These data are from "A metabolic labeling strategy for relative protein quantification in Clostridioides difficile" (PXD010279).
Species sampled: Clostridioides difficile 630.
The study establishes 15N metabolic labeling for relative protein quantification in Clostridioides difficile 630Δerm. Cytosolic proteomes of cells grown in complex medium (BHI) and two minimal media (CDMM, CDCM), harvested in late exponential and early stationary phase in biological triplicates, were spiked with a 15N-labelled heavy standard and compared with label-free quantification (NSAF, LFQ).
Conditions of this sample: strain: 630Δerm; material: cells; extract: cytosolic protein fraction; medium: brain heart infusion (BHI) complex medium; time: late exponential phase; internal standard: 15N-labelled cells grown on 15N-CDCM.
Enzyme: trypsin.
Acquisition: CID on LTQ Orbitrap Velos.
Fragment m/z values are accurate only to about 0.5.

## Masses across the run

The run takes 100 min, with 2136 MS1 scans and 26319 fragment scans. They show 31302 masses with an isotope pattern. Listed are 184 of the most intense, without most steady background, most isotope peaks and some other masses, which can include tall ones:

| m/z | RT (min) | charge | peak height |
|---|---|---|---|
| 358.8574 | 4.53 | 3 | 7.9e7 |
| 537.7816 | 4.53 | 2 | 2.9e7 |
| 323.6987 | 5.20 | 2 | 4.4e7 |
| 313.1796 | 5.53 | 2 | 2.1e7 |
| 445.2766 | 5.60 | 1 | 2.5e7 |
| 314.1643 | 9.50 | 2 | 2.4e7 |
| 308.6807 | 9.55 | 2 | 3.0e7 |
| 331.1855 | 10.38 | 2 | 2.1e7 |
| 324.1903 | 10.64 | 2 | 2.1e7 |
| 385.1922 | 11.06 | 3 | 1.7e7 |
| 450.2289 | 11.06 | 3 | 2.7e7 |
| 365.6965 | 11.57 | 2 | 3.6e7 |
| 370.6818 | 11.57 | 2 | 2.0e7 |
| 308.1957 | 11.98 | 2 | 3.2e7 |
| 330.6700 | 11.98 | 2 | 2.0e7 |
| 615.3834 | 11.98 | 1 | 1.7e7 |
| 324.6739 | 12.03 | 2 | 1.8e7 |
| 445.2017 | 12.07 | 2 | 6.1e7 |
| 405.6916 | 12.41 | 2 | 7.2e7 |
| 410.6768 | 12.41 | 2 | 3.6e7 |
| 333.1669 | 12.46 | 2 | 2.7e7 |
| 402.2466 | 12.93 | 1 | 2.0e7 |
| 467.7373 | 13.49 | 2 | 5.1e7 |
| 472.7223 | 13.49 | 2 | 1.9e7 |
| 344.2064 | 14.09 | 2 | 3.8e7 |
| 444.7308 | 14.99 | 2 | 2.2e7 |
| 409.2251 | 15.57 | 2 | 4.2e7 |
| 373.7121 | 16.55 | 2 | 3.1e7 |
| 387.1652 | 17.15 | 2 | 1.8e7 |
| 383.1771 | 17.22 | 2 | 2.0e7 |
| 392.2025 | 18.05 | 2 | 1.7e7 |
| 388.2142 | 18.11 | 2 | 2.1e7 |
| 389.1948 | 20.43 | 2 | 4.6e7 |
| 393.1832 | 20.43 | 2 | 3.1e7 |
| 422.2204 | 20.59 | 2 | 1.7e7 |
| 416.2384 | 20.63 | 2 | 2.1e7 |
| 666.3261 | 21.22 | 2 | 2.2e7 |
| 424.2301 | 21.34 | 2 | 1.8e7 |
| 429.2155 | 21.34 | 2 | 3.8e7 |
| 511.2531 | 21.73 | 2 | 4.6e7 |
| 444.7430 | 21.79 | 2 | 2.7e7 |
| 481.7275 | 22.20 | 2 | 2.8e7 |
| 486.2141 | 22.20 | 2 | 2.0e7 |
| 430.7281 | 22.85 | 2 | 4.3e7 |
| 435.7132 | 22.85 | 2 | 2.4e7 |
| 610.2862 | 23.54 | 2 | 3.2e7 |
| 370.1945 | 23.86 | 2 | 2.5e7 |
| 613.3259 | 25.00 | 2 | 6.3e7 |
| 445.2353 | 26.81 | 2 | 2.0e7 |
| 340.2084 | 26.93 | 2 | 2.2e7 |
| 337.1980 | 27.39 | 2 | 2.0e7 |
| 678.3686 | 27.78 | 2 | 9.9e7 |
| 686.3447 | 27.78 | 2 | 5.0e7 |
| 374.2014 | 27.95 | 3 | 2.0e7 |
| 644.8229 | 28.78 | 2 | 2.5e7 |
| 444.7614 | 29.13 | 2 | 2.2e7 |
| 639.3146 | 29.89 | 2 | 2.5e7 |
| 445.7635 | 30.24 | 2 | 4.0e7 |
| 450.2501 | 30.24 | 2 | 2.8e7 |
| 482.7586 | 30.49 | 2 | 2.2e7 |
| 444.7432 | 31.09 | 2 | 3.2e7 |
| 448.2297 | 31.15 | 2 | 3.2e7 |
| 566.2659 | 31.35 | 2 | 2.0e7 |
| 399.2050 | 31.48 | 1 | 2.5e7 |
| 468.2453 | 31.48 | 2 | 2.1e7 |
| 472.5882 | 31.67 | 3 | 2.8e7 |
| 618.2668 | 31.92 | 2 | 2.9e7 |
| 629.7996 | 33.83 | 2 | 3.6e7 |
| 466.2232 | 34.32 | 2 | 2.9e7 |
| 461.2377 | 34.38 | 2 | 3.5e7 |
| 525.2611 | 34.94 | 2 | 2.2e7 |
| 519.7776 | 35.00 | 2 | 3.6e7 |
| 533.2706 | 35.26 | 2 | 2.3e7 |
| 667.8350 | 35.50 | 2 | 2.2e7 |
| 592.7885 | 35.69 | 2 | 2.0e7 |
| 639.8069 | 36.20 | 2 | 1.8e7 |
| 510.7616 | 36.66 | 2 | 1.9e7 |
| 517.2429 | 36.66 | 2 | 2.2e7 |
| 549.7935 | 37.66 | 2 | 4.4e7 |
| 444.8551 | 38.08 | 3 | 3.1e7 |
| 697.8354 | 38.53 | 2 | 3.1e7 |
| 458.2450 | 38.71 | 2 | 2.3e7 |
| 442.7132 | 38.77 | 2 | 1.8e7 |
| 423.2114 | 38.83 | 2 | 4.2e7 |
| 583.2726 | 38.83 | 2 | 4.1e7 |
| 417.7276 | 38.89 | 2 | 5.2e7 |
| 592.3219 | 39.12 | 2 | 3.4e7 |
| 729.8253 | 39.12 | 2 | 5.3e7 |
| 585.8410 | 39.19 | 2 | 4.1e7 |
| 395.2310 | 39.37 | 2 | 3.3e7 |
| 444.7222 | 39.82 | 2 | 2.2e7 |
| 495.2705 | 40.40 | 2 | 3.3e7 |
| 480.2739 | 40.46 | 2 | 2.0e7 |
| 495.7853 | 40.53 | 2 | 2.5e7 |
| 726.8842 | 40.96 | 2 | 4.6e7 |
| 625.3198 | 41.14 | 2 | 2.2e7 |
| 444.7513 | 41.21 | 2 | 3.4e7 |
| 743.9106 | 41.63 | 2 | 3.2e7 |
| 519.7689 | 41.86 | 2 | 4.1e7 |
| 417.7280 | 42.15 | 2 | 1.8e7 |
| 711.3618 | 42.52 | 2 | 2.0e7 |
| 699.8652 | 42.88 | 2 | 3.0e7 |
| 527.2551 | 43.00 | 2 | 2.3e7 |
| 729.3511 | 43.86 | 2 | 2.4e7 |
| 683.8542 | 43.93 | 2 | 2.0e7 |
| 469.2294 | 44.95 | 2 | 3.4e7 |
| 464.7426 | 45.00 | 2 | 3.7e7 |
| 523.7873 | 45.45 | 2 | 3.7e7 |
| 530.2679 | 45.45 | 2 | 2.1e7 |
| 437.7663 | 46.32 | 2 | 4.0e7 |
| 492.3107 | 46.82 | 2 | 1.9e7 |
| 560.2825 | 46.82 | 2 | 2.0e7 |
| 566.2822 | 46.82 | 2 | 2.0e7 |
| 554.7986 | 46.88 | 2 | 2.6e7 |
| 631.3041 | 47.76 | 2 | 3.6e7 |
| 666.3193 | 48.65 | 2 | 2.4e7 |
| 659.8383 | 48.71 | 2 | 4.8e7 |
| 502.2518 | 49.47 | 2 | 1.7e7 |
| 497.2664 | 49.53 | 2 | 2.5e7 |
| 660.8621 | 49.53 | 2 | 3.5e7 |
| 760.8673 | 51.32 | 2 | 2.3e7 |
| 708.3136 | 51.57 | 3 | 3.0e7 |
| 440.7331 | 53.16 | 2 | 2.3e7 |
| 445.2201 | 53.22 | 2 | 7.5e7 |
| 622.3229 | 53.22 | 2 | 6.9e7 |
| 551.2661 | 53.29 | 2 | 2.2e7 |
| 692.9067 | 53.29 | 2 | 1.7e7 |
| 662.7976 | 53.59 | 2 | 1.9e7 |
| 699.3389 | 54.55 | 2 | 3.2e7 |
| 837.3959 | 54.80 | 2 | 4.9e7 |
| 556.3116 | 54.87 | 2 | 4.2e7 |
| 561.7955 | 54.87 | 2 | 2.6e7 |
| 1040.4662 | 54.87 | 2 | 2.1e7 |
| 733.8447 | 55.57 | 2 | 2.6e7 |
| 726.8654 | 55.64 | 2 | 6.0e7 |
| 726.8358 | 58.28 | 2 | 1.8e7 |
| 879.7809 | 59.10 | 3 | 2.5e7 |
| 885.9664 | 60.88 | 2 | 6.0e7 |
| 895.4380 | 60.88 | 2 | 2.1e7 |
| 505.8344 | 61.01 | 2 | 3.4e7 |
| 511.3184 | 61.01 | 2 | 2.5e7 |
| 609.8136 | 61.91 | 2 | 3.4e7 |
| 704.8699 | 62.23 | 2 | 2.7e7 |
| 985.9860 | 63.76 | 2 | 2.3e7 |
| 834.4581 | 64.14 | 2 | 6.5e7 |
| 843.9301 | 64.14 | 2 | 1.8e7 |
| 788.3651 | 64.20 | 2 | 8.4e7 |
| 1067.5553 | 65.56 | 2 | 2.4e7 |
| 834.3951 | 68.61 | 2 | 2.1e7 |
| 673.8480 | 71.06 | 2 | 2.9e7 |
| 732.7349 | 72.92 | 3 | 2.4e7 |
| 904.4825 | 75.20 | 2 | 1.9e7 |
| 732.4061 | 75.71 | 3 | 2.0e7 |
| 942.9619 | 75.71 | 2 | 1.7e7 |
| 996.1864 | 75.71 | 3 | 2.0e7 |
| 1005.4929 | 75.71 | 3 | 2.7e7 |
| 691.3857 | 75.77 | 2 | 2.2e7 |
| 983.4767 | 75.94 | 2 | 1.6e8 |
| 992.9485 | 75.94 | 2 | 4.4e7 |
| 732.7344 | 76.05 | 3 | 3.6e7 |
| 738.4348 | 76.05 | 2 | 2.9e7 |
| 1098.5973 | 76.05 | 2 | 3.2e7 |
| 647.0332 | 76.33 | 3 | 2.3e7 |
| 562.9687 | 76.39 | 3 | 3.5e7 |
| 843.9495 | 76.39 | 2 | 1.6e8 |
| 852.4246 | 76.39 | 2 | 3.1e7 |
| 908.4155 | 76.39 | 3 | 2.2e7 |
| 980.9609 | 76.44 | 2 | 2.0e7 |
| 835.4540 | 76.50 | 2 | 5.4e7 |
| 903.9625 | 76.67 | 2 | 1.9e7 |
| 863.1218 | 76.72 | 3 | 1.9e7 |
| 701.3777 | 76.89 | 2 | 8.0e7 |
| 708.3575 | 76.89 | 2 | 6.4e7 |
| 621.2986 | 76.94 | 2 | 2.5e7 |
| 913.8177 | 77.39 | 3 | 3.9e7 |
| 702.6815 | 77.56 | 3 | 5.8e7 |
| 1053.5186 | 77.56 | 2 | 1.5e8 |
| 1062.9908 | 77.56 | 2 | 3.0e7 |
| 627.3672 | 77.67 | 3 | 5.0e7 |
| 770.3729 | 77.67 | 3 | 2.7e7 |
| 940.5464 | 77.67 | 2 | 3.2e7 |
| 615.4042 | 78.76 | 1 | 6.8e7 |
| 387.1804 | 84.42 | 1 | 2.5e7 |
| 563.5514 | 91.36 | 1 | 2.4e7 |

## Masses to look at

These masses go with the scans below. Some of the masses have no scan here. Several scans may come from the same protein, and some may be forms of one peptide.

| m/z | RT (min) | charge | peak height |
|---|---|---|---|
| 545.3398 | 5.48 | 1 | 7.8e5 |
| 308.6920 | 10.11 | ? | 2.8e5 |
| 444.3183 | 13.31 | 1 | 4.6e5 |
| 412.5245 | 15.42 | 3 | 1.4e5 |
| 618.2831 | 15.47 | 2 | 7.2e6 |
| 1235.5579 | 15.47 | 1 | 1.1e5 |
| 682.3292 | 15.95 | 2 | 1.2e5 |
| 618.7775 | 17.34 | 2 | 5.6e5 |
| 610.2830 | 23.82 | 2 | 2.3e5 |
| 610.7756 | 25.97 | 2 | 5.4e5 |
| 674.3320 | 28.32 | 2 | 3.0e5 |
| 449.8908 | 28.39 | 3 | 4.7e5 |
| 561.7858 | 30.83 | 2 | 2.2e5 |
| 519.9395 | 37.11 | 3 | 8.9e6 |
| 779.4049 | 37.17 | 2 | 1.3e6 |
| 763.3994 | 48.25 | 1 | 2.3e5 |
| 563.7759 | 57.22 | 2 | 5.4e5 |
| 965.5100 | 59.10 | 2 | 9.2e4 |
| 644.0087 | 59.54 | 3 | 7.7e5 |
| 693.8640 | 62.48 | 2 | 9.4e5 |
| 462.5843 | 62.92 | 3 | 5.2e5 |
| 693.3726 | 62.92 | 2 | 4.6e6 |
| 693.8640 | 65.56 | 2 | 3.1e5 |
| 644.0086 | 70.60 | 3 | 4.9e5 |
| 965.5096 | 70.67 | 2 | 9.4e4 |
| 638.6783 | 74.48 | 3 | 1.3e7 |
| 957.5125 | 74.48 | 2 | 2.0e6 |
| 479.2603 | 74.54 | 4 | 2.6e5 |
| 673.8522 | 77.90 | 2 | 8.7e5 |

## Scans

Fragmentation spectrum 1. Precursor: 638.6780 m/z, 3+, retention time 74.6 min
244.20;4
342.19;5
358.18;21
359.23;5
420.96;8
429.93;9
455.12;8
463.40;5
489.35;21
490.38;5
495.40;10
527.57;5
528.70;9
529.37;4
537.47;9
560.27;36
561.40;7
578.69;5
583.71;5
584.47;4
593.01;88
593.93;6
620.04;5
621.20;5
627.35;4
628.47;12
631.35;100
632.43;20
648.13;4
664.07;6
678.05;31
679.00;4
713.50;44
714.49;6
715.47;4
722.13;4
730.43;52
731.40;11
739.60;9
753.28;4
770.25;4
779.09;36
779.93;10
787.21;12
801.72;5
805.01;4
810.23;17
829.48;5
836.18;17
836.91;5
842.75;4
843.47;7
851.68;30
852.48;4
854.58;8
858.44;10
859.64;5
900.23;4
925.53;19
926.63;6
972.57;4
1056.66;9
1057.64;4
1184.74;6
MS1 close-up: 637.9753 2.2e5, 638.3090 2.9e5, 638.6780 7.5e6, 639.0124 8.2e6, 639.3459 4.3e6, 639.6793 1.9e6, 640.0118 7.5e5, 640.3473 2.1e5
Identified fragments: y2 244.20, y3 358.18, y4 489.35, y5 560.27, y6 631.35, y7 730.43, y8 858.44, y8²⁺ 429.93, y9²⁺ 495.40, y15²⁺ 787.21, y16²⁺ 851.68, b3 342.19, b8 854.58, b9 925.53, b9²⁺ 463.40, b10 1056.66, b10²⁺ 528.70, b11 1184.74, b11²⁺ 593.01, b13²⁺ 678.05, b14²⁺ 713.50, b15²⁺ 779.09, b16²⁺ 836.18, y3 13C 359.23, y4 13C 490.38, y5 13C 561.40, y6 13C 632.43, y7 13C 731.40, b9 13C 926.63, b10 13C 1057.64
First choice: VLELGKDVAMQVAAMNPK
Match probability: 0.99
Source protein: Elongation factor Ts (tsf, Q185S9)

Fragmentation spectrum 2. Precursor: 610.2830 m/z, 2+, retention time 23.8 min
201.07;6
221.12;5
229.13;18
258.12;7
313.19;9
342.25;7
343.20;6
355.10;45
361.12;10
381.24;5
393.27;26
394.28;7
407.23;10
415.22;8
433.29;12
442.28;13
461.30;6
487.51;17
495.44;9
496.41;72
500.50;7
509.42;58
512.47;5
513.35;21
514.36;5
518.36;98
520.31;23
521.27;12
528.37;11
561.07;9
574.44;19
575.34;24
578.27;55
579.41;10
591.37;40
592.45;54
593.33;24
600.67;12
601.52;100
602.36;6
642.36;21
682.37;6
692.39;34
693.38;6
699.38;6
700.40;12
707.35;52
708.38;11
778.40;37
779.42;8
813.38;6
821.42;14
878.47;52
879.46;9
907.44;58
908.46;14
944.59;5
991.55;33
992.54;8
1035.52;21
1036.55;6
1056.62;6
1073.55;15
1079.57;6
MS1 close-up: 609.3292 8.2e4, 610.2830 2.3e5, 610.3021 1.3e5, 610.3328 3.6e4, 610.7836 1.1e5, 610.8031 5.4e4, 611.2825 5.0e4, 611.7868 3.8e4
Identified fragments: y3 407.23, y4 521.27, y5 578.27, y6 707.35, y7 778.40, y8 907.44, y9 1035.52, y9²⁺ 518.36, b3 313.19, b4 442.28, b5 513.35, b6 642.36, b7 699.38, b8 813.38, b9 944.59, b10 1073.55, y2-H2O 258.12, b7-NH3 682.37, b10-NH3 1056.62, parent-H2O²⁺ 601.52, b5 13C 514.36, y5 13C 579.41, y6 13C 708.38, y7 13C 779.42, y8 13C 908.46, y9 13C 1036.55
First choice: ALQEAEGNMEK
Match probability: 0.99
Source protein: Elongation factor Ts (tsf, Q185S9)

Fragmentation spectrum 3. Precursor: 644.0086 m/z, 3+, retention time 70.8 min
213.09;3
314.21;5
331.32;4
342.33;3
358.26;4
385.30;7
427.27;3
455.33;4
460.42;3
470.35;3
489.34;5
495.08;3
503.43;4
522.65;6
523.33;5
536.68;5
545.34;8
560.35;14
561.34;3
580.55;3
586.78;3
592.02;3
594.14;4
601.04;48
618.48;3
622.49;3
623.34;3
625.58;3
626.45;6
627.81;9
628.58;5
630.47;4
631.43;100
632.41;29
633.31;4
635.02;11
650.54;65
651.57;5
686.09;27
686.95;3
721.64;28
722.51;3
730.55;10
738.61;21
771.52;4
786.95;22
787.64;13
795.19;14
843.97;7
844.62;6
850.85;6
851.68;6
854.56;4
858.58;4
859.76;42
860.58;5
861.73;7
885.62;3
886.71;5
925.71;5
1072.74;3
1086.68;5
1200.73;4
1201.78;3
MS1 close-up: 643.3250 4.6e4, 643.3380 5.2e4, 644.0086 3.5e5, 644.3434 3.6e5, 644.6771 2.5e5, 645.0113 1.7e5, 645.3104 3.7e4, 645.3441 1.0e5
Against scan 1, this peptide measures about 15.99 Da heavier. The peaks in common include scan 1's b8, b9, y3, y4, y5, y6, y7 and y8. Moved by the same mass, divided by the ion's charge: scan 1's b10 to 1072.74, b11 to 1200.73, b11²⁺ to 601.04, b13²⁺ to 686.09, b14²⁺ to 721.64.
Identified fragments: y3 358.26, y4 489.34, y5 560.35, y6 631.43, y7 730.55, y8 858.58, y9²⁺ 503.43, y14²⁺ 738.61, y15²⁺ 795.19, y16²⁺ 859.76, b3 342.33, b4 455.33, b8 854.56, b9 925.71, b10 1072.74, b11 1200.73, b11²⁺ 601.04, b12²⁺ 650.54, b13²⁺ 686.09, b14²⁺ 721.64, b15²⁺ 786.95, b16²⁺ 843.97, b6-H2O 622.49, a3 314.21, y5 13C 561.34, y6 13C 632.41, b11 13C 1201.78
First choice: VLELGKDVAM[+15.9949]QVAAMNPK
Match probability: 0.99
Source protein: Elongation factor Ts (tsf, Q185S9)

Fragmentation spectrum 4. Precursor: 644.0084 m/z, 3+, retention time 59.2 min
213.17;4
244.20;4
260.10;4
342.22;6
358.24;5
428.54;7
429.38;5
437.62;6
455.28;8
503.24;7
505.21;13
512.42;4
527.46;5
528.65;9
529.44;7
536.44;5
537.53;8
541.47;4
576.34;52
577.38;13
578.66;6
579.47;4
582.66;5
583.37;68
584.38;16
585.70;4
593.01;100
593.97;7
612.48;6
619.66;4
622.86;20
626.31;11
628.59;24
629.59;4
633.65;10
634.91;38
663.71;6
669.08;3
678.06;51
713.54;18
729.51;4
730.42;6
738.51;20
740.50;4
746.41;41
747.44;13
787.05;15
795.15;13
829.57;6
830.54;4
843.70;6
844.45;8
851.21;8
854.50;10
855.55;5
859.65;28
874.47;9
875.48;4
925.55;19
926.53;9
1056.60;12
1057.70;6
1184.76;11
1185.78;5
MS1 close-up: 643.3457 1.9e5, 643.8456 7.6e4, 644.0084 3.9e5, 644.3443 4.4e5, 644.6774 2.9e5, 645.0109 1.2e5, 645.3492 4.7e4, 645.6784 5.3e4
The same precursor as scan 3, but 12 min earlier. A modification may sit on another residue here, which would move the fragments between the two sites. Recurring here: scan 3's b8, b9, b15²⁺, y3, y9²⁺, y14²⁺, y15²⁺ and y16²⁺.
Identified fragments: y2 244.20, y3 358.24, y4 505.21, y5 576.34, y7 746.41, y8 874.47, y9²⁺ 503.24, y14²⁺ 738.51, y15²⁺ 795.15, y16²⁺ 859.65, b2 213.17, b3 342.22, b4 455.28, b5 512.42, b8 854.50, b9 925.55, b10 1056.60, b10²⁺ 528.65, b11 1184.76, b11²⁺ 593.01, b13²⁺ 678.06, b14²⁺ 713.54, b15²⁺ 787.05, b12-H2O²⁺ 633.65, y5 13C 577.38, y7 13C 747.44, b8 13C 855.55, y8 13C 875.48, b9 13C 926.53, b10 13C 1057.70, b11 13C 1185.78
First choice: VLELGKDVAMQVAAM[+15.9949]NPK
Match probability: 0.99
Source protein: Elongation factor Ts (tsf, Q185S9)

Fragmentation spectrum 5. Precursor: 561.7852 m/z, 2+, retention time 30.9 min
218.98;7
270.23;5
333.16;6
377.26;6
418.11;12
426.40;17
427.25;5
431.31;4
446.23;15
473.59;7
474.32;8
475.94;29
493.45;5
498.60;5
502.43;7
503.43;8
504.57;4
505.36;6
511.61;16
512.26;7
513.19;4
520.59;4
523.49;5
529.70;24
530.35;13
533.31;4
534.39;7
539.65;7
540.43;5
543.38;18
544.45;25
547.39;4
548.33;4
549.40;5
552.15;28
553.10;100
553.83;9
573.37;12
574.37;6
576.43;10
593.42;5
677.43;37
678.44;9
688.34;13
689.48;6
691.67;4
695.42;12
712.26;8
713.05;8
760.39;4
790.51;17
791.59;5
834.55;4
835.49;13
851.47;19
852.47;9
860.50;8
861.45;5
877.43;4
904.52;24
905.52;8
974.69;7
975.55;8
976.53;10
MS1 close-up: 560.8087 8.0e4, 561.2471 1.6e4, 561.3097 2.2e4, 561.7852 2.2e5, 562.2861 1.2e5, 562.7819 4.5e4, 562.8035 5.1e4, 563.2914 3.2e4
Identified fragments: y3 377.26, y4 505.36, y5 576.43, y6 677.43, y7 790.51, y8 904.52, y9 975.55, b3 333.16, b4 446.23, b5 547.39, b8 877.43, b9 976.53, b5-NH3 530.35, b8-NH3 860.50, parent-H2O²⁺ 553.10, y6 13C 678.44, y7 13C 791.59, b8-NH3 13C 861.45, y8 13C 905.52
First choice: M[+15.9949]ANITAQMVK
Match probability: 0.99
Source protein: Elongation factor Ts (tsf, Q185S9)

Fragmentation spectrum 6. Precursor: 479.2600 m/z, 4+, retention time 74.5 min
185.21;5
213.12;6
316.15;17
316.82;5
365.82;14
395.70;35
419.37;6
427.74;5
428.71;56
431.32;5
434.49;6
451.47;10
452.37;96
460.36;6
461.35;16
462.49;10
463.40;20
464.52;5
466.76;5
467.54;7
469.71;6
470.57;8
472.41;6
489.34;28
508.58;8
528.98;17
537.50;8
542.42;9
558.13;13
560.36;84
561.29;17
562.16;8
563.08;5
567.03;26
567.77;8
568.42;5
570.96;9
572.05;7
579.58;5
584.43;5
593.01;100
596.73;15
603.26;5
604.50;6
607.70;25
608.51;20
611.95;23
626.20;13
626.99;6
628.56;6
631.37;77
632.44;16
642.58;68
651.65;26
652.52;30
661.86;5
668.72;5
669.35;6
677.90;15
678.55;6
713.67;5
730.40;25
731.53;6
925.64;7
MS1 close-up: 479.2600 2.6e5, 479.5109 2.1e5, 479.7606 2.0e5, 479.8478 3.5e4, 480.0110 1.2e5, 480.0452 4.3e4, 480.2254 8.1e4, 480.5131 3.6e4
Same neutral mass as scan 1, in a different charge state and at about the same time. Shared peaks include that scan's b10²⁺, b11²⁺, b13²⁺, b14²⁺, y4, y5, y6 and y7.
Identified fragments: y4 489.34, y5 560.36, y6 631.37, y6²⁺ 316.15, y7 730.40, y7²⁺ 365.82, b2 213.12, b9 925.64, b9²⁺ 463.40, b10²⁺ 528.98, b11²⁺ 593.01, b12²⁺ 642.58, b13²⁺ 677.90, b14²⁺ 713.67, y5-H2O 542.42, a2 185.21, y5 13C 561.29, y6 13C 632.44, y7 13C 731.53
First choice: VLELGKDVAMQVAAMNPK
Match probability: 0.90
Source protein: Elongation factor Ts (tsf, Q185S9)

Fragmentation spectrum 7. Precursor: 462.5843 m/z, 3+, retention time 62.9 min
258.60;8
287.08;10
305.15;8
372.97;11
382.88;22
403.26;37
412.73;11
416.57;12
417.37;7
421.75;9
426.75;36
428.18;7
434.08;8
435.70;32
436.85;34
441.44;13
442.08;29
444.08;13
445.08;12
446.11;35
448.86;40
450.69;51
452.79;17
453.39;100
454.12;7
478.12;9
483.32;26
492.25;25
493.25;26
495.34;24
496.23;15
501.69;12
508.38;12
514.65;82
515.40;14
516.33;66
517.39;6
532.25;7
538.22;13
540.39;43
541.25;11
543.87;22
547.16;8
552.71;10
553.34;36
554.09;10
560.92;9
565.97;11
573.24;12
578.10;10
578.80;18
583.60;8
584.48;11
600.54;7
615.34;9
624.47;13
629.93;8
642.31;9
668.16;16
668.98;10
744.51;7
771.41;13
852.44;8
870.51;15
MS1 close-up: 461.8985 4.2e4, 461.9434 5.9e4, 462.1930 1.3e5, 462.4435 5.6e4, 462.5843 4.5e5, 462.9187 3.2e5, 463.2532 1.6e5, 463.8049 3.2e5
Identified fragments: y3 403.26, y4 516.33, y4²⁺ 258.60, y5 615.34, y6 744.51, y6²⁺ 372.97, y7²⁺ 436.85, y8²⁺ 493.25, y9²⁺ 543.87, y10²⁺ 600.54, b6 642.31, b7 771.41, b8 870.51, b8²⁺ 435.70, b9²⁺ 492.25, b8-H2O²⁺ 426.75, b10-H2O²⁺ 540.39, y4 13C 517.39
First choice: EGITLQEVLNNR
Match probability: 0.99
Source protein: Elongation factor Ts (tsf, Q185S9)

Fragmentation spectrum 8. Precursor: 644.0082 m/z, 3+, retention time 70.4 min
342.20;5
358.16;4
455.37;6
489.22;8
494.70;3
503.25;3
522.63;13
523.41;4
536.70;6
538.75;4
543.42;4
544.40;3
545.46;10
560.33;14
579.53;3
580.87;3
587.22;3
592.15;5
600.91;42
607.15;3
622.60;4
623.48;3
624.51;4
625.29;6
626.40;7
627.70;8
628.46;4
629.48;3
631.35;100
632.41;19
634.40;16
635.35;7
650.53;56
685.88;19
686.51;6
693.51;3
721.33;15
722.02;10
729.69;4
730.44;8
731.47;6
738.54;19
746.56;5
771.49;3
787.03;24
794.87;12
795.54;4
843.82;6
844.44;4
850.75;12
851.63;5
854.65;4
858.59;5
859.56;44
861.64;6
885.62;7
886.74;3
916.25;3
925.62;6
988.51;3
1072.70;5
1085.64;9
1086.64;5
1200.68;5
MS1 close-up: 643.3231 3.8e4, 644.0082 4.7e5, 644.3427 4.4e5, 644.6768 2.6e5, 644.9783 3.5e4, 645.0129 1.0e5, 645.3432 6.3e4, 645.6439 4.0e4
Same precursor as scan 4, but 11 min later. A modification may sit on another residue here, which would move the fragments between the two sites. Recurring here: that scan's b8, b9, b15²⁺, y3, y9²⁺, y14²⁺, y15²⁺ and y16²⁺.
Identified fragments: y3 358.16, y4 489.22, y5 560.33, y6 631.35, y7 730.44, y8 858.59, y9²⁺ 503.25, y10²⁺ 538.75, y14²⁺ 738.54, y15²⁺ 794.87, y16²⁺ 859.56, y17²⁺ 916.25, b3 342.20, b4 455.37, b8 854.65, b9 925.62, b10 1072.70, b11 1200.68, b11²⁺ 600.91, b12²⁺ 650.53, b13²⁺ 685.88, b14²⁺ 721.33, b15²⁺ 787.03, y6 13C 632.41
First choice: VLELGKDVAM[+15.9949]QVAAMNPK
Match probability: 0.99
Source protein: Elongation factor Ts (tsf, Q185S9)

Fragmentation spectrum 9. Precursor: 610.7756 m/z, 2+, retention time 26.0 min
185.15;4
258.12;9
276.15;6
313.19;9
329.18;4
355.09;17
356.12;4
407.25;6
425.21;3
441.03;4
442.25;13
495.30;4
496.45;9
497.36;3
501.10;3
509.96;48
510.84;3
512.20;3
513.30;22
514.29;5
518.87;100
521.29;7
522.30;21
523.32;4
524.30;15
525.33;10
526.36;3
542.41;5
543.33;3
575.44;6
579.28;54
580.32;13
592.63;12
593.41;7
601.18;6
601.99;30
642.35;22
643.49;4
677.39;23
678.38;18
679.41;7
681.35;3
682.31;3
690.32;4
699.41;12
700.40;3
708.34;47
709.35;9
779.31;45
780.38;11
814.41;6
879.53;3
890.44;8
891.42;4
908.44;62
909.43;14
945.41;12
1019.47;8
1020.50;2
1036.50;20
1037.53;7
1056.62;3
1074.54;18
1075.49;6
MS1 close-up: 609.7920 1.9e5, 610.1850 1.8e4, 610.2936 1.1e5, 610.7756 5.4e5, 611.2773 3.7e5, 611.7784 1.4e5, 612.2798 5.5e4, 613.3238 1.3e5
Compared with scan 2, this peptide measures about 0.99 Da heavier. The peaks in common include scan 2's b3, b4, b5, b6, b7 and y3.
Identified fragments: y2 276.15, y3 407.25, y4 522.30, y5 579.28, y6 708.34, y7 779.31, y8 908.44, y9 1036.50, y9²⁺ 518.87, y10²⁺ 575.44, b2 185.15, b3 313.19, b4 442.25, b5 513.30, b6 642.35, b7 699.41, b8 814.41, b9 945.41, b10 1074.54, y2-H2O 258.12, y6-H2O 690.32, y8-H2O 890.44, y9-NH3 1019.47, y9-H2O²⁺ 509.96, b4-NH3 425.21, b5-H2O 495.30, b7-H2O 681.35, b10-H2O 1056.62, parent-H2O²⁺ 601.99, b5 13C 514.29, y4 13C 523.32, y5 13C 580.32, b6 13C 643.49, b7 13C 700.40, y6 13C 709.35, y7 13C 780.38, y8 13C 909.43, y9-NH3 13C 1020.50, y9 13C 1037.53, b10 13C 1075.49
First choice: ALQEAEGN[+0.9840]MEK
Match probability: 0.98
Source protein: Elongation factor Ts (tsf, Q185S9)

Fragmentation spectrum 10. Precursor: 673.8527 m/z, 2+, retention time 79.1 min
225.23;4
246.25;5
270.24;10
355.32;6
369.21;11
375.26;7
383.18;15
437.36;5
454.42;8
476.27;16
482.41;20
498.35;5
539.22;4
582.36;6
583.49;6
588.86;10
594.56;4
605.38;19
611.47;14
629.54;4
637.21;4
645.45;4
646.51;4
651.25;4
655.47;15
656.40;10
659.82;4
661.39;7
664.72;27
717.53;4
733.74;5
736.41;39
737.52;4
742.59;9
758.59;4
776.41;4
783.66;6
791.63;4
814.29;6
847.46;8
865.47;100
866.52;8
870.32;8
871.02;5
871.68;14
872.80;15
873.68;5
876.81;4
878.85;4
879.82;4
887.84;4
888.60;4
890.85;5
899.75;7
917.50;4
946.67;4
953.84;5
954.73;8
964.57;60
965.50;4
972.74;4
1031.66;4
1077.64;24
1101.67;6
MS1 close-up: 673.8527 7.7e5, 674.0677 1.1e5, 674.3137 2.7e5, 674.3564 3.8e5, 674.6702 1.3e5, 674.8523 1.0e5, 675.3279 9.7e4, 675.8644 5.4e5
Identified fragments: y2 246.25, y3 375.26, y4 476.27, y5 605.38, y6 736.41, y7 865.47, y8 964.57, y9 1077.64, y10²⁺ 588.86, b3 270.24, b5 482.41, b6 611.47, b7 742.59, b8 871.68, b9 972.74, b10 1101.67, y7-H2O 847.46, b9-H2O 954.73, a4 355.32, a5 454.42, parent-H2O²⁺ 664.72, y6 13C 737.52, y7 13C 866.52, y8 13C 965.50
First choice: IGVLVEMETEAR
Match probability: 0.99
Source protein: Elongation factor Ts (tsf, Q185S9)

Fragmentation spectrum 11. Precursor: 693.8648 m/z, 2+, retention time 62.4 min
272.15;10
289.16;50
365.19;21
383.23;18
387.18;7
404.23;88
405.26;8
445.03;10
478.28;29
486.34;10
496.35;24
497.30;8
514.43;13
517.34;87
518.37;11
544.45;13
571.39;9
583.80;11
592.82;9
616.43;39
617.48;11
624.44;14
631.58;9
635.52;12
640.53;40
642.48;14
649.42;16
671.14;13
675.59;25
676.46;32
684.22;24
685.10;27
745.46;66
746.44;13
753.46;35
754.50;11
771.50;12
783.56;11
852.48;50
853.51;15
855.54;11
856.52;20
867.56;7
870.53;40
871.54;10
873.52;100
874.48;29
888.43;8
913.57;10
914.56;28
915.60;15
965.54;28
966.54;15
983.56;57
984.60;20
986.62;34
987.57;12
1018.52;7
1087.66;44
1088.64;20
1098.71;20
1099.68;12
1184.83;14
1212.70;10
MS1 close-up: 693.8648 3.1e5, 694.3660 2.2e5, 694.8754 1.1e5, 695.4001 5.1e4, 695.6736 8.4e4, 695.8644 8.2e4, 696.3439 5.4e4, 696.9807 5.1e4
Relative to scan 7, this peptide measures about 0.98 Da heavier. Recurring here: that scan's b6, b7 and b8.
Identified fragments: y2 289.16, y3 404.23, y4 517.34, y5 616.43, y6 745.46, y7 873.52, y8 986.62, y9 1087.66, y9²⁺ 544.45, b5 514.43, b6 642.48, b7 771.50, b8 870.53, b9 983.56, b10 1098.71, b11 1212.70, y3-NH3 387.18, y7-H2O 855.54, y7-NH3 856.52, b4-H2O 383.23, b5-H2O 496.35, b6-H2O 624.44, b7-H2O 753.46, b8-H2O 852.48, b9-H2O 965.54, a5 486.34, a3 or y2-NH3 272.15, parent-H2O²⁺ 685.10, y3 13C 405.26, y4 13C 518.37, y5 13C 617.48, y6 13C 746.44, b7-H2O 13C 754.50, b8 13C 871.54, y7 13C 874.48, b9 13C 984.60, y8 13C 987.57, y9 13C 1088.64, b10 13C 1099.68
First choice: EGITLQEVLN[+0.9840]NR
Match probability: 0.95
Source protein: Elongation factor Ts (tsf, Q185S9)

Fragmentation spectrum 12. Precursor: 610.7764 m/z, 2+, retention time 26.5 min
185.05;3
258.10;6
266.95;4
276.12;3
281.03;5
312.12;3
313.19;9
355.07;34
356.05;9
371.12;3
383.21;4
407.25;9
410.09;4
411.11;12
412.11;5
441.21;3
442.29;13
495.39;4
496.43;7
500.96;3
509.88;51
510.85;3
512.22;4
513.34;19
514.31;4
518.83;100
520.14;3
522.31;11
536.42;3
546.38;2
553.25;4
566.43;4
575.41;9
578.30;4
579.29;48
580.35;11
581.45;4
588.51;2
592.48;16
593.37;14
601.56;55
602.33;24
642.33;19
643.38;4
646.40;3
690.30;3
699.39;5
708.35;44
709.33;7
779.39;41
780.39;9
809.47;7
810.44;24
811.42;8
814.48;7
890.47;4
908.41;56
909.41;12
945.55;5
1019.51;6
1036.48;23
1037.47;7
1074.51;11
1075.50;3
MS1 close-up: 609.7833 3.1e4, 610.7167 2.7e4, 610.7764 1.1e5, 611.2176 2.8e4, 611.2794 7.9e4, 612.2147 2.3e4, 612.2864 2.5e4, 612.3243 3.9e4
Same precursor as scan 9. The peaks in common include that scan's y4, y5, y6, y7, y8, y9, y9²⁺ and y10²⁺.
Identified fragments: y2 276.12, y3 407.25, y4 522.31, y5 579.29, y6 708.35, y6²⁺ 355.07, y7 779.39, y8 908.41, y9 1036.48, y9²⁺ 518.83, y10²⁺ 575.41, b2 185.05, b3 313.19, b4 442.29, b5 513.34, b6 642.33, b7 699.39, b8 814.48, b9 945.55, b10 1074.51, y2-H2O 258.10, y6-H2O 690.30, y8-H2O 890.47, y9-NH3 1019.51, y9-H2O²⁺ 509.88, b5-H2O 495.39, parent-H2O²⁺ 601.56, b5 13C 514.31, y5 13C 580.35, b6 13C 643.38, y6 13C 709.33, y7 13C 780.39, y8 13C 909.41, y9 13C 1037.47, b10 13C 1075.50
First choice: ALQEAEGN[+0.9840]MEK
Match probability: 0.99
Source protein: Elongation factor Ts (tsf, Q185S9)

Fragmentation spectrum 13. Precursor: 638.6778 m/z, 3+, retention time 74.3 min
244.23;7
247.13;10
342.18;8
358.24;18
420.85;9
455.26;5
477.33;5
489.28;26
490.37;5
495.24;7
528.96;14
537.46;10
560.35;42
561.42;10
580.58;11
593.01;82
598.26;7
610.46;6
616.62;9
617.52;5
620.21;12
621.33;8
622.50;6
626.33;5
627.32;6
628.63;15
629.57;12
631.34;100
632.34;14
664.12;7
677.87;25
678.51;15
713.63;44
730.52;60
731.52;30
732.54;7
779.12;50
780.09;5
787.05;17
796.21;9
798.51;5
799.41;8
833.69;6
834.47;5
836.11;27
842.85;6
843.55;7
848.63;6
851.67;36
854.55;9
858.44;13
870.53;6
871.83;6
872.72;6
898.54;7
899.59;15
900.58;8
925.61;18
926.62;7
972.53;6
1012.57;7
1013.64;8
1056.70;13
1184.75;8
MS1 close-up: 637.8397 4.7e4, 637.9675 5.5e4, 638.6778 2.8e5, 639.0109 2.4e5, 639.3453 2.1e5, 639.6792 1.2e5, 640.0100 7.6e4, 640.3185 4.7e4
The same precursor as scan 1 and at about the same time. Recurring here: that scan's y3, y4, y5, y6, y8, y9²⁺, y15²⁺ and y16²⁺.
Identified fragments: y2 244.23, y3 358.24, y4 489.28, y5 560.35, y6 631.34, y8 858.44, y9²⁺ 495.24, y11²⁺ 580.58, y15²⁺ 787.05, y16²⁺ 851.67, b3 342.18, b4 455.26, b8 854.55, b9 925.61, b10 1056.70, b10²⁺ 528.96, b11 1184.75, b11²⁺ 593.01, b13²⁺ 677.87, b14²⁺ 713.63, b15²⁺ 779.12, b16²⁺ 836.11, y9-NH3 972.53, y7 or y14²⁺ 730.52, y4 13C 490.37, y5 13C 561.42, y6 13C 632.34, b9 13C 926.62
First choice: VLELGKDVAMQVAAMNPK
Match probability: 0.99
Source protein: Elongation factor Ts (tsf, Q185S9)

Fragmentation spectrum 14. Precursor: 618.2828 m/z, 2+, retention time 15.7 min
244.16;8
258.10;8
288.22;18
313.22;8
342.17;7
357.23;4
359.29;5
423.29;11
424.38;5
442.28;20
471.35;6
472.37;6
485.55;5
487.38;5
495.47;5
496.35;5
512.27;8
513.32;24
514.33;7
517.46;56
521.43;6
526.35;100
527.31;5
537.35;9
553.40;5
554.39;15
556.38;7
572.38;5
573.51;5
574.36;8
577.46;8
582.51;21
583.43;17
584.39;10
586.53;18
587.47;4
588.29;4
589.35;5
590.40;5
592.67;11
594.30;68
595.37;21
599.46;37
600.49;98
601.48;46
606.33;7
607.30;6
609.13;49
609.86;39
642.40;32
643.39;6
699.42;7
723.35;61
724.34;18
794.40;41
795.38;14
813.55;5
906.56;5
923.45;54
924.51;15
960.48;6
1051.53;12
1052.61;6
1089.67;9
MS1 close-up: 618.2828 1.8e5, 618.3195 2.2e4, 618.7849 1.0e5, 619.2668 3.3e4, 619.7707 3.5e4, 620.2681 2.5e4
Against scan 2, this peptide measures about 16.00 Da heavier. The peaks in common include that scan's b3, b4, b5, b6, b7 and b8. Moved by the same mass: scan 2's b9 to 960.48, y3 to 423.29, y4 to 537.35, y5 to 594.30, y6 to 723.35.
Identified fragments: y3 423.29, y4 537.35, y5 594.30, y6 723.35, y7 794.40, y8 923.45, y9 1051.53, y9²⁺ 526.35, b3 313.22, b4 442.28, b5 513.32, b6 642.40, b7 699.42, b8 813.55, b9 960.48, y2-H2O 258.10, b5-NH3 496.35, parent-H2O²⁺ 609.13, b5 13C 514.33, y5 13C 595.37, b6 13C 643.39, y6 13C 724.34, y8 13C 924.51, y9 13C 1052.61
First choice: ALQEAEGNM[+15.9949]EK
Match probability: 0.99
Source protein: Elongation factor Ts (tsf, Q185S9)

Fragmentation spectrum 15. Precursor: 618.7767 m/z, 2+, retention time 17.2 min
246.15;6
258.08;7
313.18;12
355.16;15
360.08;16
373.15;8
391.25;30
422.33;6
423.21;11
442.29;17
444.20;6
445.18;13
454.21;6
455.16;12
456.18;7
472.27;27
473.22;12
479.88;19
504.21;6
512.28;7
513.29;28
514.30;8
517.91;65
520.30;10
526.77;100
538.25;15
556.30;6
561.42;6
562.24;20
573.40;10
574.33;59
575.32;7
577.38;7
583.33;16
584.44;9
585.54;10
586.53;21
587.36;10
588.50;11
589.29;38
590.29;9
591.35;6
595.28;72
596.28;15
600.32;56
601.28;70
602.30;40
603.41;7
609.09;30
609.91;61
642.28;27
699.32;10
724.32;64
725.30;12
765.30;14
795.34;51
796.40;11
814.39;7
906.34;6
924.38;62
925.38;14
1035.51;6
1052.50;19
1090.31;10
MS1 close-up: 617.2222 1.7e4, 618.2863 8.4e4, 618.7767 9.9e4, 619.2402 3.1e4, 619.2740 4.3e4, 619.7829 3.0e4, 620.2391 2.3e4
Compared with scan 14, the neutral mass is about 0.99 Da heavier. Recurring here: that scan's b3, b4, b5, b6, b7, y3 and y9²⁺.
Identified fragments: y3 423.21, y4 538.25, y5 595.28, y6 724.32, y7 795.34, y8 924.38, y9 1052.50, y9²⁺ 526.77, y10²⁺ 583.33, b3 313.18, b4 442.29, b5 513.29, b6 642.28, b7 699.32, b8 814.39, y2-H2O 258.08, y4-H2O 520.30, y5-H2O 577.38, y8-H2O 906.34, y9-NH3 1035.51, parent-H2O²⁺ 609.91, b5 13C 514.30, y5 13C 596.28, y6 13C 725.30, y8 13C 925.38
First choice: ALQEAEGN[+0.9840]M[+15.9949]EK
Match probability: 0.99
Source protein: Elongation factor Ts (tsf, Q185S9)

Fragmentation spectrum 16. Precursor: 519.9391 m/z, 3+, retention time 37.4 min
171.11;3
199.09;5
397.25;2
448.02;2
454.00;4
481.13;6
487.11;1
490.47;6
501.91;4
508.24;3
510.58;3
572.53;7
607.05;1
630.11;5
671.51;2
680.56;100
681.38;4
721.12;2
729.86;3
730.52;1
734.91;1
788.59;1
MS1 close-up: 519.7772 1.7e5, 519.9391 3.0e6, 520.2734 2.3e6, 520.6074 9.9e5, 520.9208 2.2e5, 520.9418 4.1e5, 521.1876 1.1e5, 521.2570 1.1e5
Identified fragments: y12²⁺ 572.53, y13²⁺ 630.11, y14²⁺ 680.56, y15²⁺ 729.86, b2 199.09, a2 171.11
First choice: VVTN[+0.9840]GQVAGYIHGGGK
Match probability: 0.85
Source protein: Elongation factor Ts (tsf, Q185S9)

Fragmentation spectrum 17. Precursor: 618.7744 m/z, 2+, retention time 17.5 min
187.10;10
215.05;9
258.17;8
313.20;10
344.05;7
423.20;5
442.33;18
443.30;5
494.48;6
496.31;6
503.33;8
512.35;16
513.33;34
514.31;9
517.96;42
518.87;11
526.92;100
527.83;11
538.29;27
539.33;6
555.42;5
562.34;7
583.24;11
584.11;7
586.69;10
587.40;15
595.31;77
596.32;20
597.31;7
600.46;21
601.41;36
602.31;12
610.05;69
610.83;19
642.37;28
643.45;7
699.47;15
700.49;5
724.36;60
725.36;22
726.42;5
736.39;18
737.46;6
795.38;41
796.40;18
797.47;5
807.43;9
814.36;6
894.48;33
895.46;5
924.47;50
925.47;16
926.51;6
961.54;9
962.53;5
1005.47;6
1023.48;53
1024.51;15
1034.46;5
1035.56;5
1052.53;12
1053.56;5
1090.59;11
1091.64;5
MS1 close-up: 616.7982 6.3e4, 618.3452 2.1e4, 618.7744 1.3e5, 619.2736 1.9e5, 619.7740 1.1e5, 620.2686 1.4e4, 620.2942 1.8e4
The same precursor as scan 15 and at about the same time. Shared peaks include scan 15's y4, y5, y6, y7, y8, y9, y9²⁺ and y10²⁺.
Identified fragments: y3 423.20, y4 538.29, y5 595.31, y6 724.36, y7 795.38, y8 924.47, y9 1052.53, y9²⁺ 526.92, y10²⁺ 583.24, b3 313.20, b4 442.33, b5 513.33, b6 642.37, b7 699.47, b8 814.36, b9 961.54, b10 1090.59, y2-H2O 258.17, y9-H2O 1034.46, y9-NH3 1035.56, y9-H2O²⁺ 517.96, b5-NH3 496.31, parent-H2O²⁺ 610.05, b4 13C 443.30, b5 13C 514.31, y4 13C 539.33, y5 13C 596.32, b6 13C 643.45, b7 13C 700.49, y6 13C 725.36, y8 13C 925.47, b9 13C 962.53, y9 13C 1053.56, b10 13C 1091.64
First choice: ALQEAEGN[+0.9840]M[+15.9949]EK
Match probability: 0.99
Source protein: Elongation factor Ts (tsf, Q185S9)

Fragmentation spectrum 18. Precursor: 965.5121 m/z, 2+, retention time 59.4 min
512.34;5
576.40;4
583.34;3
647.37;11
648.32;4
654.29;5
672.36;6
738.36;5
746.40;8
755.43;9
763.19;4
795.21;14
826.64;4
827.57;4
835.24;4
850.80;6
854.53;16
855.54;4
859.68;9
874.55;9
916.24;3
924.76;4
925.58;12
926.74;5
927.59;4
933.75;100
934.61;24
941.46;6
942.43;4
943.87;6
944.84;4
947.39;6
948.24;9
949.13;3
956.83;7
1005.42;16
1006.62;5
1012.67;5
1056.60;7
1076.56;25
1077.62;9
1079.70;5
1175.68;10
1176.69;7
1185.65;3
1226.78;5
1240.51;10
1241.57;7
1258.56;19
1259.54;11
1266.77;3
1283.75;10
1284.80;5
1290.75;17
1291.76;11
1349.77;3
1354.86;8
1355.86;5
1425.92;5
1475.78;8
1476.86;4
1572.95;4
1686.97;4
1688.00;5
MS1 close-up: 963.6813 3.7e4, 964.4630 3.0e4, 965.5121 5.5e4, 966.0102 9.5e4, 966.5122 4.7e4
The same neutral mass as scan 3, in a different charge state, but 11 min earlier. A modification may sit on another residue here, which would move the fragments between the two sites. Recurring here: that scan's b8, b9, y15²⁺ and y16²⁺.
Identified fragments: y5 576.40, y6 647.37, y7 746.40, y8 874.55, y9 1005.42, y10 1076.56, y11 1175.68, y12 1290.75, y14 1475.78, y15²⁺ 795.21, y16²⁺ 859.68, y17²⁺ 916.24, b5 512.34, b7 755.43, b8 854.53, b9 925.58, b10 1056.60, b12 1283.75, b13 1354.86, b14 1425.92, b15 1572.95, b16 1686.97, b12-NH3 1266.77, a8 826.64, y6 13C 648.32, b8 13C 855.54, b9 13C 926.74, y10 13C 1077.62, y11 13C 1176.69, b12 13C 1284.80, y12 13C 1291.76, b13 13C 1355.86, y14 13C 1476.86, b16 13C 1688.00
First choice: VLELGKDVAMQVAAM[+15.9949]NPK
Match probability: 0.99
Source protein: Elongation factor Ts (tsf, Q185S9)

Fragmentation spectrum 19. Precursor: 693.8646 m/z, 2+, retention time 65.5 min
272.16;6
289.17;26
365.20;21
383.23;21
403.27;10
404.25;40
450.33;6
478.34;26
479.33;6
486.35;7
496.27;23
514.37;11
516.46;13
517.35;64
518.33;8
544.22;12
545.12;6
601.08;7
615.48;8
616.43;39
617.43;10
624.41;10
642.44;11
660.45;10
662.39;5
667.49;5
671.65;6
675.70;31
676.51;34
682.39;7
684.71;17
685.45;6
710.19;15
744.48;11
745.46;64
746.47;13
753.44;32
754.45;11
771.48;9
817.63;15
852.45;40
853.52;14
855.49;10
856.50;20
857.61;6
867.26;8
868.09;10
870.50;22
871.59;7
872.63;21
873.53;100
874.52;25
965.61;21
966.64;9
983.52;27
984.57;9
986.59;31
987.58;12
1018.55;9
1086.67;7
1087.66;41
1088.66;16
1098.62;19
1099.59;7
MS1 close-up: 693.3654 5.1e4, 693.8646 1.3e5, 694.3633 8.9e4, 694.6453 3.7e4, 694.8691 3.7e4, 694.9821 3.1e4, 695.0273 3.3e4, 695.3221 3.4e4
The same precursor as scan 11, but 3 min later. Recurring here: scan 11's y2, y3, y4, y5, y6, y7, y8 and y9.
Identified fragments: y2 289.17, y3 404.25, y4 517.35, y5 616.43, y6 745.46, y7 873.53, y8 986.59, y9 1087.66, y10²⁺ 601.08, b5 514.37, b6 642.44, b7 771.48, b8 870.50, b9 983.52, b10 1098.62, y7-H2O 855.49, y7-NH3 856.50, b4-H2O 383.23, b5-H2O 496.27, b6-H2O 624.41, b7-H2O 753.44, b8-H2O 852.45, b9-H2O 965.61, a5 486.35, y4 13C 518.33, y5 13C 617.43, y6 13C 746.47, y7-NH3 13C 857.61, b8 13C 871.59, y7 13C 874.52, b9-H2O 13C 966.64, b9 13C 984.57, y8 13C 987.58, y9 13C 1088.66, b10 13C 1099.59
First choice: EGITLQEVLN[+0.9840]NR
Match probability: 0.95
Source protein: Elongation factor Ts (tsf, Q185S9)

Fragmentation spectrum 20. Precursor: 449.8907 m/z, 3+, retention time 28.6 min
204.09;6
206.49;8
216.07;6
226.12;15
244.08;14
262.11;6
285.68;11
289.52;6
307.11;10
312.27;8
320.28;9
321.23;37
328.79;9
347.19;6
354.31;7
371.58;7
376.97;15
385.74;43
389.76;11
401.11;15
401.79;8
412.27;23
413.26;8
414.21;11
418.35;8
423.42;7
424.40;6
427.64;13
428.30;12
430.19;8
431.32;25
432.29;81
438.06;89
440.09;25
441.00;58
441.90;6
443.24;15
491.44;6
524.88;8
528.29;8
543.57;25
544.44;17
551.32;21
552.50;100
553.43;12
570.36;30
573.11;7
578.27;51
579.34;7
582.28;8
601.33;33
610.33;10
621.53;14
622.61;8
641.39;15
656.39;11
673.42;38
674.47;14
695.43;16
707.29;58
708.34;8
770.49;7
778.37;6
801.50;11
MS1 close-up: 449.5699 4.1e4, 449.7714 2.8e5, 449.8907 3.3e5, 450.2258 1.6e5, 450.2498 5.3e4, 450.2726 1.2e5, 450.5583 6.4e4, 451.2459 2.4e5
Relative to scan 2, the neutral mass is about 128.10 Da heavier. Shared peaks include that scan's y5, y6 and y7. Moved by the same mass: scan 2's b4 to 570.36 (b5 here), b5 to 641.39 (b6 here), b6 to 770.49 (b7 here).
Identified fragments: y3²⁺ 204.09, y5 578.27, y6 707.29, y6²⁺ 354.31, y7 778.37, y7²⁺ 389.76, y11²⁺ 610.33, b5 570.36, b5²⁺ 285.68, b6 641.39, b6²⁺ 321.23, b7 770.49, b7²⁺ 385.74, b8²⁺ 414.21, b11²⁺ 601.33, b6-H2O²⁺ 312.27, y5 13C 579.34, y6 13C 708.34
First choice: KALQEAEGNMEK
Match probability: 0.99
Source protein: Elongation factor Ts (tsf, Q185S9)

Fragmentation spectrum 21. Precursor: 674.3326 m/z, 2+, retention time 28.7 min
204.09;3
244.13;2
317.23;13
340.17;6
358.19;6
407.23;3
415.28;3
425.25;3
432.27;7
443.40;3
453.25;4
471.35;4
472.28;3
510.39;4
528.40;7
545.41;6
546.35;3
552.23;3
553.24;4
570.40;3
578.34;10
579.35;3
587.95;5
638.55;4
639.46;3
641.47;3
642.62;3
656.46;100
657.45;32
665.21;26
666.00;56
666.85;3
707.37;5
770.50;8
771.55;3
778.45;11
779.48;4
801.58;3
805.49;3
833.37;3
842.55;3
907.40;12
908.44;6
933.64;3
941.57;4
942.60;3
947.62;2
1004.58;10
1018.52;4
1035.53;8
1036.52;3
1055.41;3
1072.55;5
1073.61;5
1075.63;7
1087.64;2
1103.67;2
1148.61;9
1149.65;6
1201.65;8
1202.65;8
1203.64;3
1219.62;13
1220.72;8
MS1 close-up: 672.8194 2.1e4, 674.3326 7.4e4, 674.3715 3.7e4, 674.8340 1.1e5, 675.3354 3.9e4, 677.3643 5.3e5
The same neutral mass as scan 20, in a different charge state and at about the same time. Recurring here: that scan's b5, b6, b7, y5, y6 and y7.
Identified fragments: y3 407.23, y5 578.34, y6 707.37, y7 778.45, y8 907.40, y9 1035.53, y10 1148.61, y11 1219.62, b5 570.40, b6 641.47, b7 770.50, b9 941.57, b10 1072.55, b11 1201.65, y9-NH3 1018.52, parent-H2O²⁺ 665.21, y5 13C 579.35, b7 13C 771.55, y7 13C 779.48, y8 13C 908.44, b9 13C 942.60, y9 13C 1036.52, y10 13C 1149.65, y11 13C 1220.72
First choice: KALQEAEGNMEK
Match probability: 0.99
Source protein: Elongation factor Ts (tsf, Q185S9)

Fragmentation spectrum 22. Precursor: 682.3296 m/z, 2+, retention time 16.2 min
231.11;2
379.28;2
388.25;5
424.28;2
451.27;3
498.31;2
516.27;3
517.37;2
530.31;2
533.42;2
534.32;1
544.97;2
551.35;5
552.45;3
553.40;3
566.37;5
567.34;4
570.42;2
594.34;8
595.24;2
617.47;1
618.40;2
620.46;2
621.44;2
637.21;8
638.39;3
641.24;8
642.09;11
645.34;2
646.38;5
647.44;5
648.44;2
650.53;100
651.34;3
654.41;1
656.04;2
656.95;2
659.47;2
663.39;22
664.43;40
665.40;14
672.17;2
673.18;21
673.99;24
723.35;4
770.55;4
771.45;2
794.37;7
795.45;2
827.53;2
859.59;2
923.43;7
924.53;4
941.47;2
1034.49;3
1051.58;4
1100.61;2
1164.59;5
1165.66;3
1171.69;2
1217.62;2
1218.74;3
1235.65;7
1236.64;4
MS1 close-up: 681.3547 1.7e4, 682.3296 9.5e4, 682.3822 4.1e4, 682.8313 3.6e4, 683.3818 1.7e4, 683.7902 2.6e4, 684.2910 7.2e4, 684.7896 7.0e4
Against scan 21, the neutral mass is about 15.99 Da heavier. Shared peaks include that scan's b5, b6, b7 and b9. Shifted by that mass: that scan's y5 to 594.34, y6 to 723.35, y7 to 794.37, y9 to 1051.58, y10 to 1164.59.
Identified fragments: y5 594.34, y6 723.35, y7 794.37, y9 1051.58, y10 1164.59, y11 1235.65, y11²⁺ 618.40, b5 570.42, b6 641.24, b7 770.55, b8 827.53, b9 941.47, y9-NH3 1034.49, b4-NH3 424.28, parent-H2O²⁺ 673.18, y5 13C 595.24, b7 13C 771.45, y7 13C 795.45, y10 13C 1165.66, y11 13C 1236.64
First choice: KALQEAEGNM[+15.9949]EK
Match probability: 0.99
Source protein: Elongation factor Ts (tsf, Q185S9)

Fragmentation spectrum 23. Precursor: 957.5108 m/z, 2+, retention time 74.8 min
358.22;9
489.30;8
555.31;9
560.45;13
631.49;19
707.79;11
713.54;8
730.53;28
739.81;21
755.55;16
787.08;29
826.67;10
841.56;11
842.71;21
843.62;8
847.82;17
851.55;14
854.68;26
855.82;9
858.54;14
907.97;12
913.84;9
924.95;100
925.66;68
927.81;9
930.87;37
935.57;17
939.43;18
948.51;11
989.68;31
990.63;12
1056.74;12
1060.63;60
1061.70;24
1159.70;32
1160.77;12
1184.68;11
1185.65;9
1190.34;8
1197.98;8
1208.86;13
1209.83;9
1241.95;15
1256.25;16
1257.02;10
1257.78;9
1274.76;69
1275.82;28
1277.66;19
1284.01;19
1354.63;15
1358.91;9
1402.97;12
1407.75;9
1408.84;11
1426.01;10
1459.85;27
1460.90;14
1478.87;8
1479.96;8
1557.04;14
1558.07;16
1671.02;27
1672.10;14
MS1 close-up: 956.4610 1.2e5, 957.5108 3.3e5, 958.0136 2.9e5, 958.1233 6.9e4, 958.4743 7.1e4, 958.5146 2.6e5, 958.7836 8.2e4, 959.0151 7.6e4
Same neutral mass as scan 6, in a different charge state and at about the same time. The peaks in common include scan 6's b9, y4, y5, y6 and y7.
Identified fragments: y3 358.22, y4 489.30, y5 560.45, y6 631.49, y7 730.53, y8 858.54, y9 989.68, y10 1060.63, y11 1159.70, y12 1274.76, y13 1402.97, y14 1459.85, y15²⁺ 787.08, y16²⁺ 851.55, b7 755.55, b8 854.68, b9 925.66, b10 1056.74, b11 1184.68, b14 1426.01, b15 1557.04, b16 1671.02, y7-NH3 713.54, y8-NH3 841.56, b14-NH3 1408.84, a8 826.67, parent-H2O²⁺ 948.51, b8 13C 855.82, y9 13C 990.63, y10 13C 1061.70, y11 13C 1160.77, b11 13C 1185.65, y12 13C 1275.82, y14 13C 1460.90, b15 13C 1558.07, b16 13C 1672.10
First choice: VLELGKDVAMQVAAMNPK
Match probability: 0.99
Source protein: Elongation factor Ts (tsf, Q185S9)

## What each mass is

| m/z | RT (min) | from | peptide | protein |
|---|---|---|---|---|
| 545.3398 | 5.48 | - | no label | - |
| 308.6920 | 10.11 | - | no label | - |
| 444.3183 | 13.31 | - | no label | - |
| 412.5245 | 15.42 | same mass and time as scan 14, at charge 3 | ALQEAEGNM[+15.9949]EK | tsf |
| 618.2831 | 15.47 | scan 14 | ALQEAEGNM[+15.9949]EK | tsf |
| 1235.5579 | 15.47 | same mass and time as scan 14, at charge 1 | ALQEAEGNM[+15.9949]EK | tsf |
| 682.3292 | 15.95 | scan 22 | KALQEAEGNM[+15.9949]EK | tsf |
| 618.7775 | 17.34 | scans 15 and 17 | ALQEAEGN[+0.9840]M[+15.9949]EK | tsf |
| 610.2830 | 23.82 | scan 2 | ALQEAEGNMEK | tsf |
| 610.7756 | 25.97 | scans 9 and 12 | ALQEAEGN[+0.9840]MEK | tsf |
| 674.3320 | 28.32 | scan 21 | KALQEAEGNMEK | tsf |
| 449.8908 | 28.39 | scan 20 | KALQEAEGNMEK | tsf |
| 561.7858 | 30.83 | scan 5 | M[+15.9949]ANITAQMVK | tsf |
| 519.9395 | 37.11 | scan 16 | VVTN[+0.9840]GQVAGYIHGGGK | tsf |
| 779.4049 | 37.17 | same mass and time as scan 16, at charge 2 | VVTN[+0.9840]GQVAGYIHGGGK | tsf |
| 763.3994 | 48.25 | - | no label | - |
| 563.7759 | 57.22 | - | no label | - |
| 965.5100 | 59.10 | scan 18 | VLELGKDVAMQVAAM[+15.9949]NPK | tsf |
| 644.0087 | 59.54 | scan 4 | VLELGKDVAMQVAAM[+15.9949]NPK | tsf |
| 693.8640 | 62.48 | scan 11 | EGITLQEVLN[+0.9840]NR | tsf |
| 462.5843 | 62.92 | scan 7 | EGITLQEVLNNR | tsf |
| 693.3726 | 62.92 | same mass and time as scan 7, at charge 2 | EGITLQEVLNNR | tsf |
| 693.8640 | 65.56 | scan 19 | EGITLQEVLN[+0.9840]NR | tsf |
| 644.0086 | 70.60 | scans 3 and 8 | VLELGKDVAM[+15.9949]QVAAMNPK | tsf |
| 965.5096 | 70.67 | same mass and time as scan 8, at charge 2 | VLELGKDVAM[+15.9949]QVAAMNPK | tsf |
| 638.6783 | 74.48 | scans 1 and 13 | VLELGKDVAMQVAAMNPK | tsf |
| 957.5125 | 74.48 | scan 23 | VLELGKDVAMQVAAMNPK | tsf |
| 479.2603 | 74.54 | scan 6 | VLELGKDVAMQVAAMNPK | tsf |
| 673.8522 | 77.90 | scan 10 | IGVLVEMETEAR | tsf |

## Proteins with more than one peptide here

- Scans 1, 2, 3, 4, 5, 6, 7, 8, 9, 10, 11, 12, 13, 14, 15, 16, 17, 18, 19, 20, 21, 22 and 23: 7 peptides of Elongation factor Ts (tsf, Q185S9). These scans cover residues 1-10, 25-36, 120-131, 147-174 and 178-195 of its 303 residues.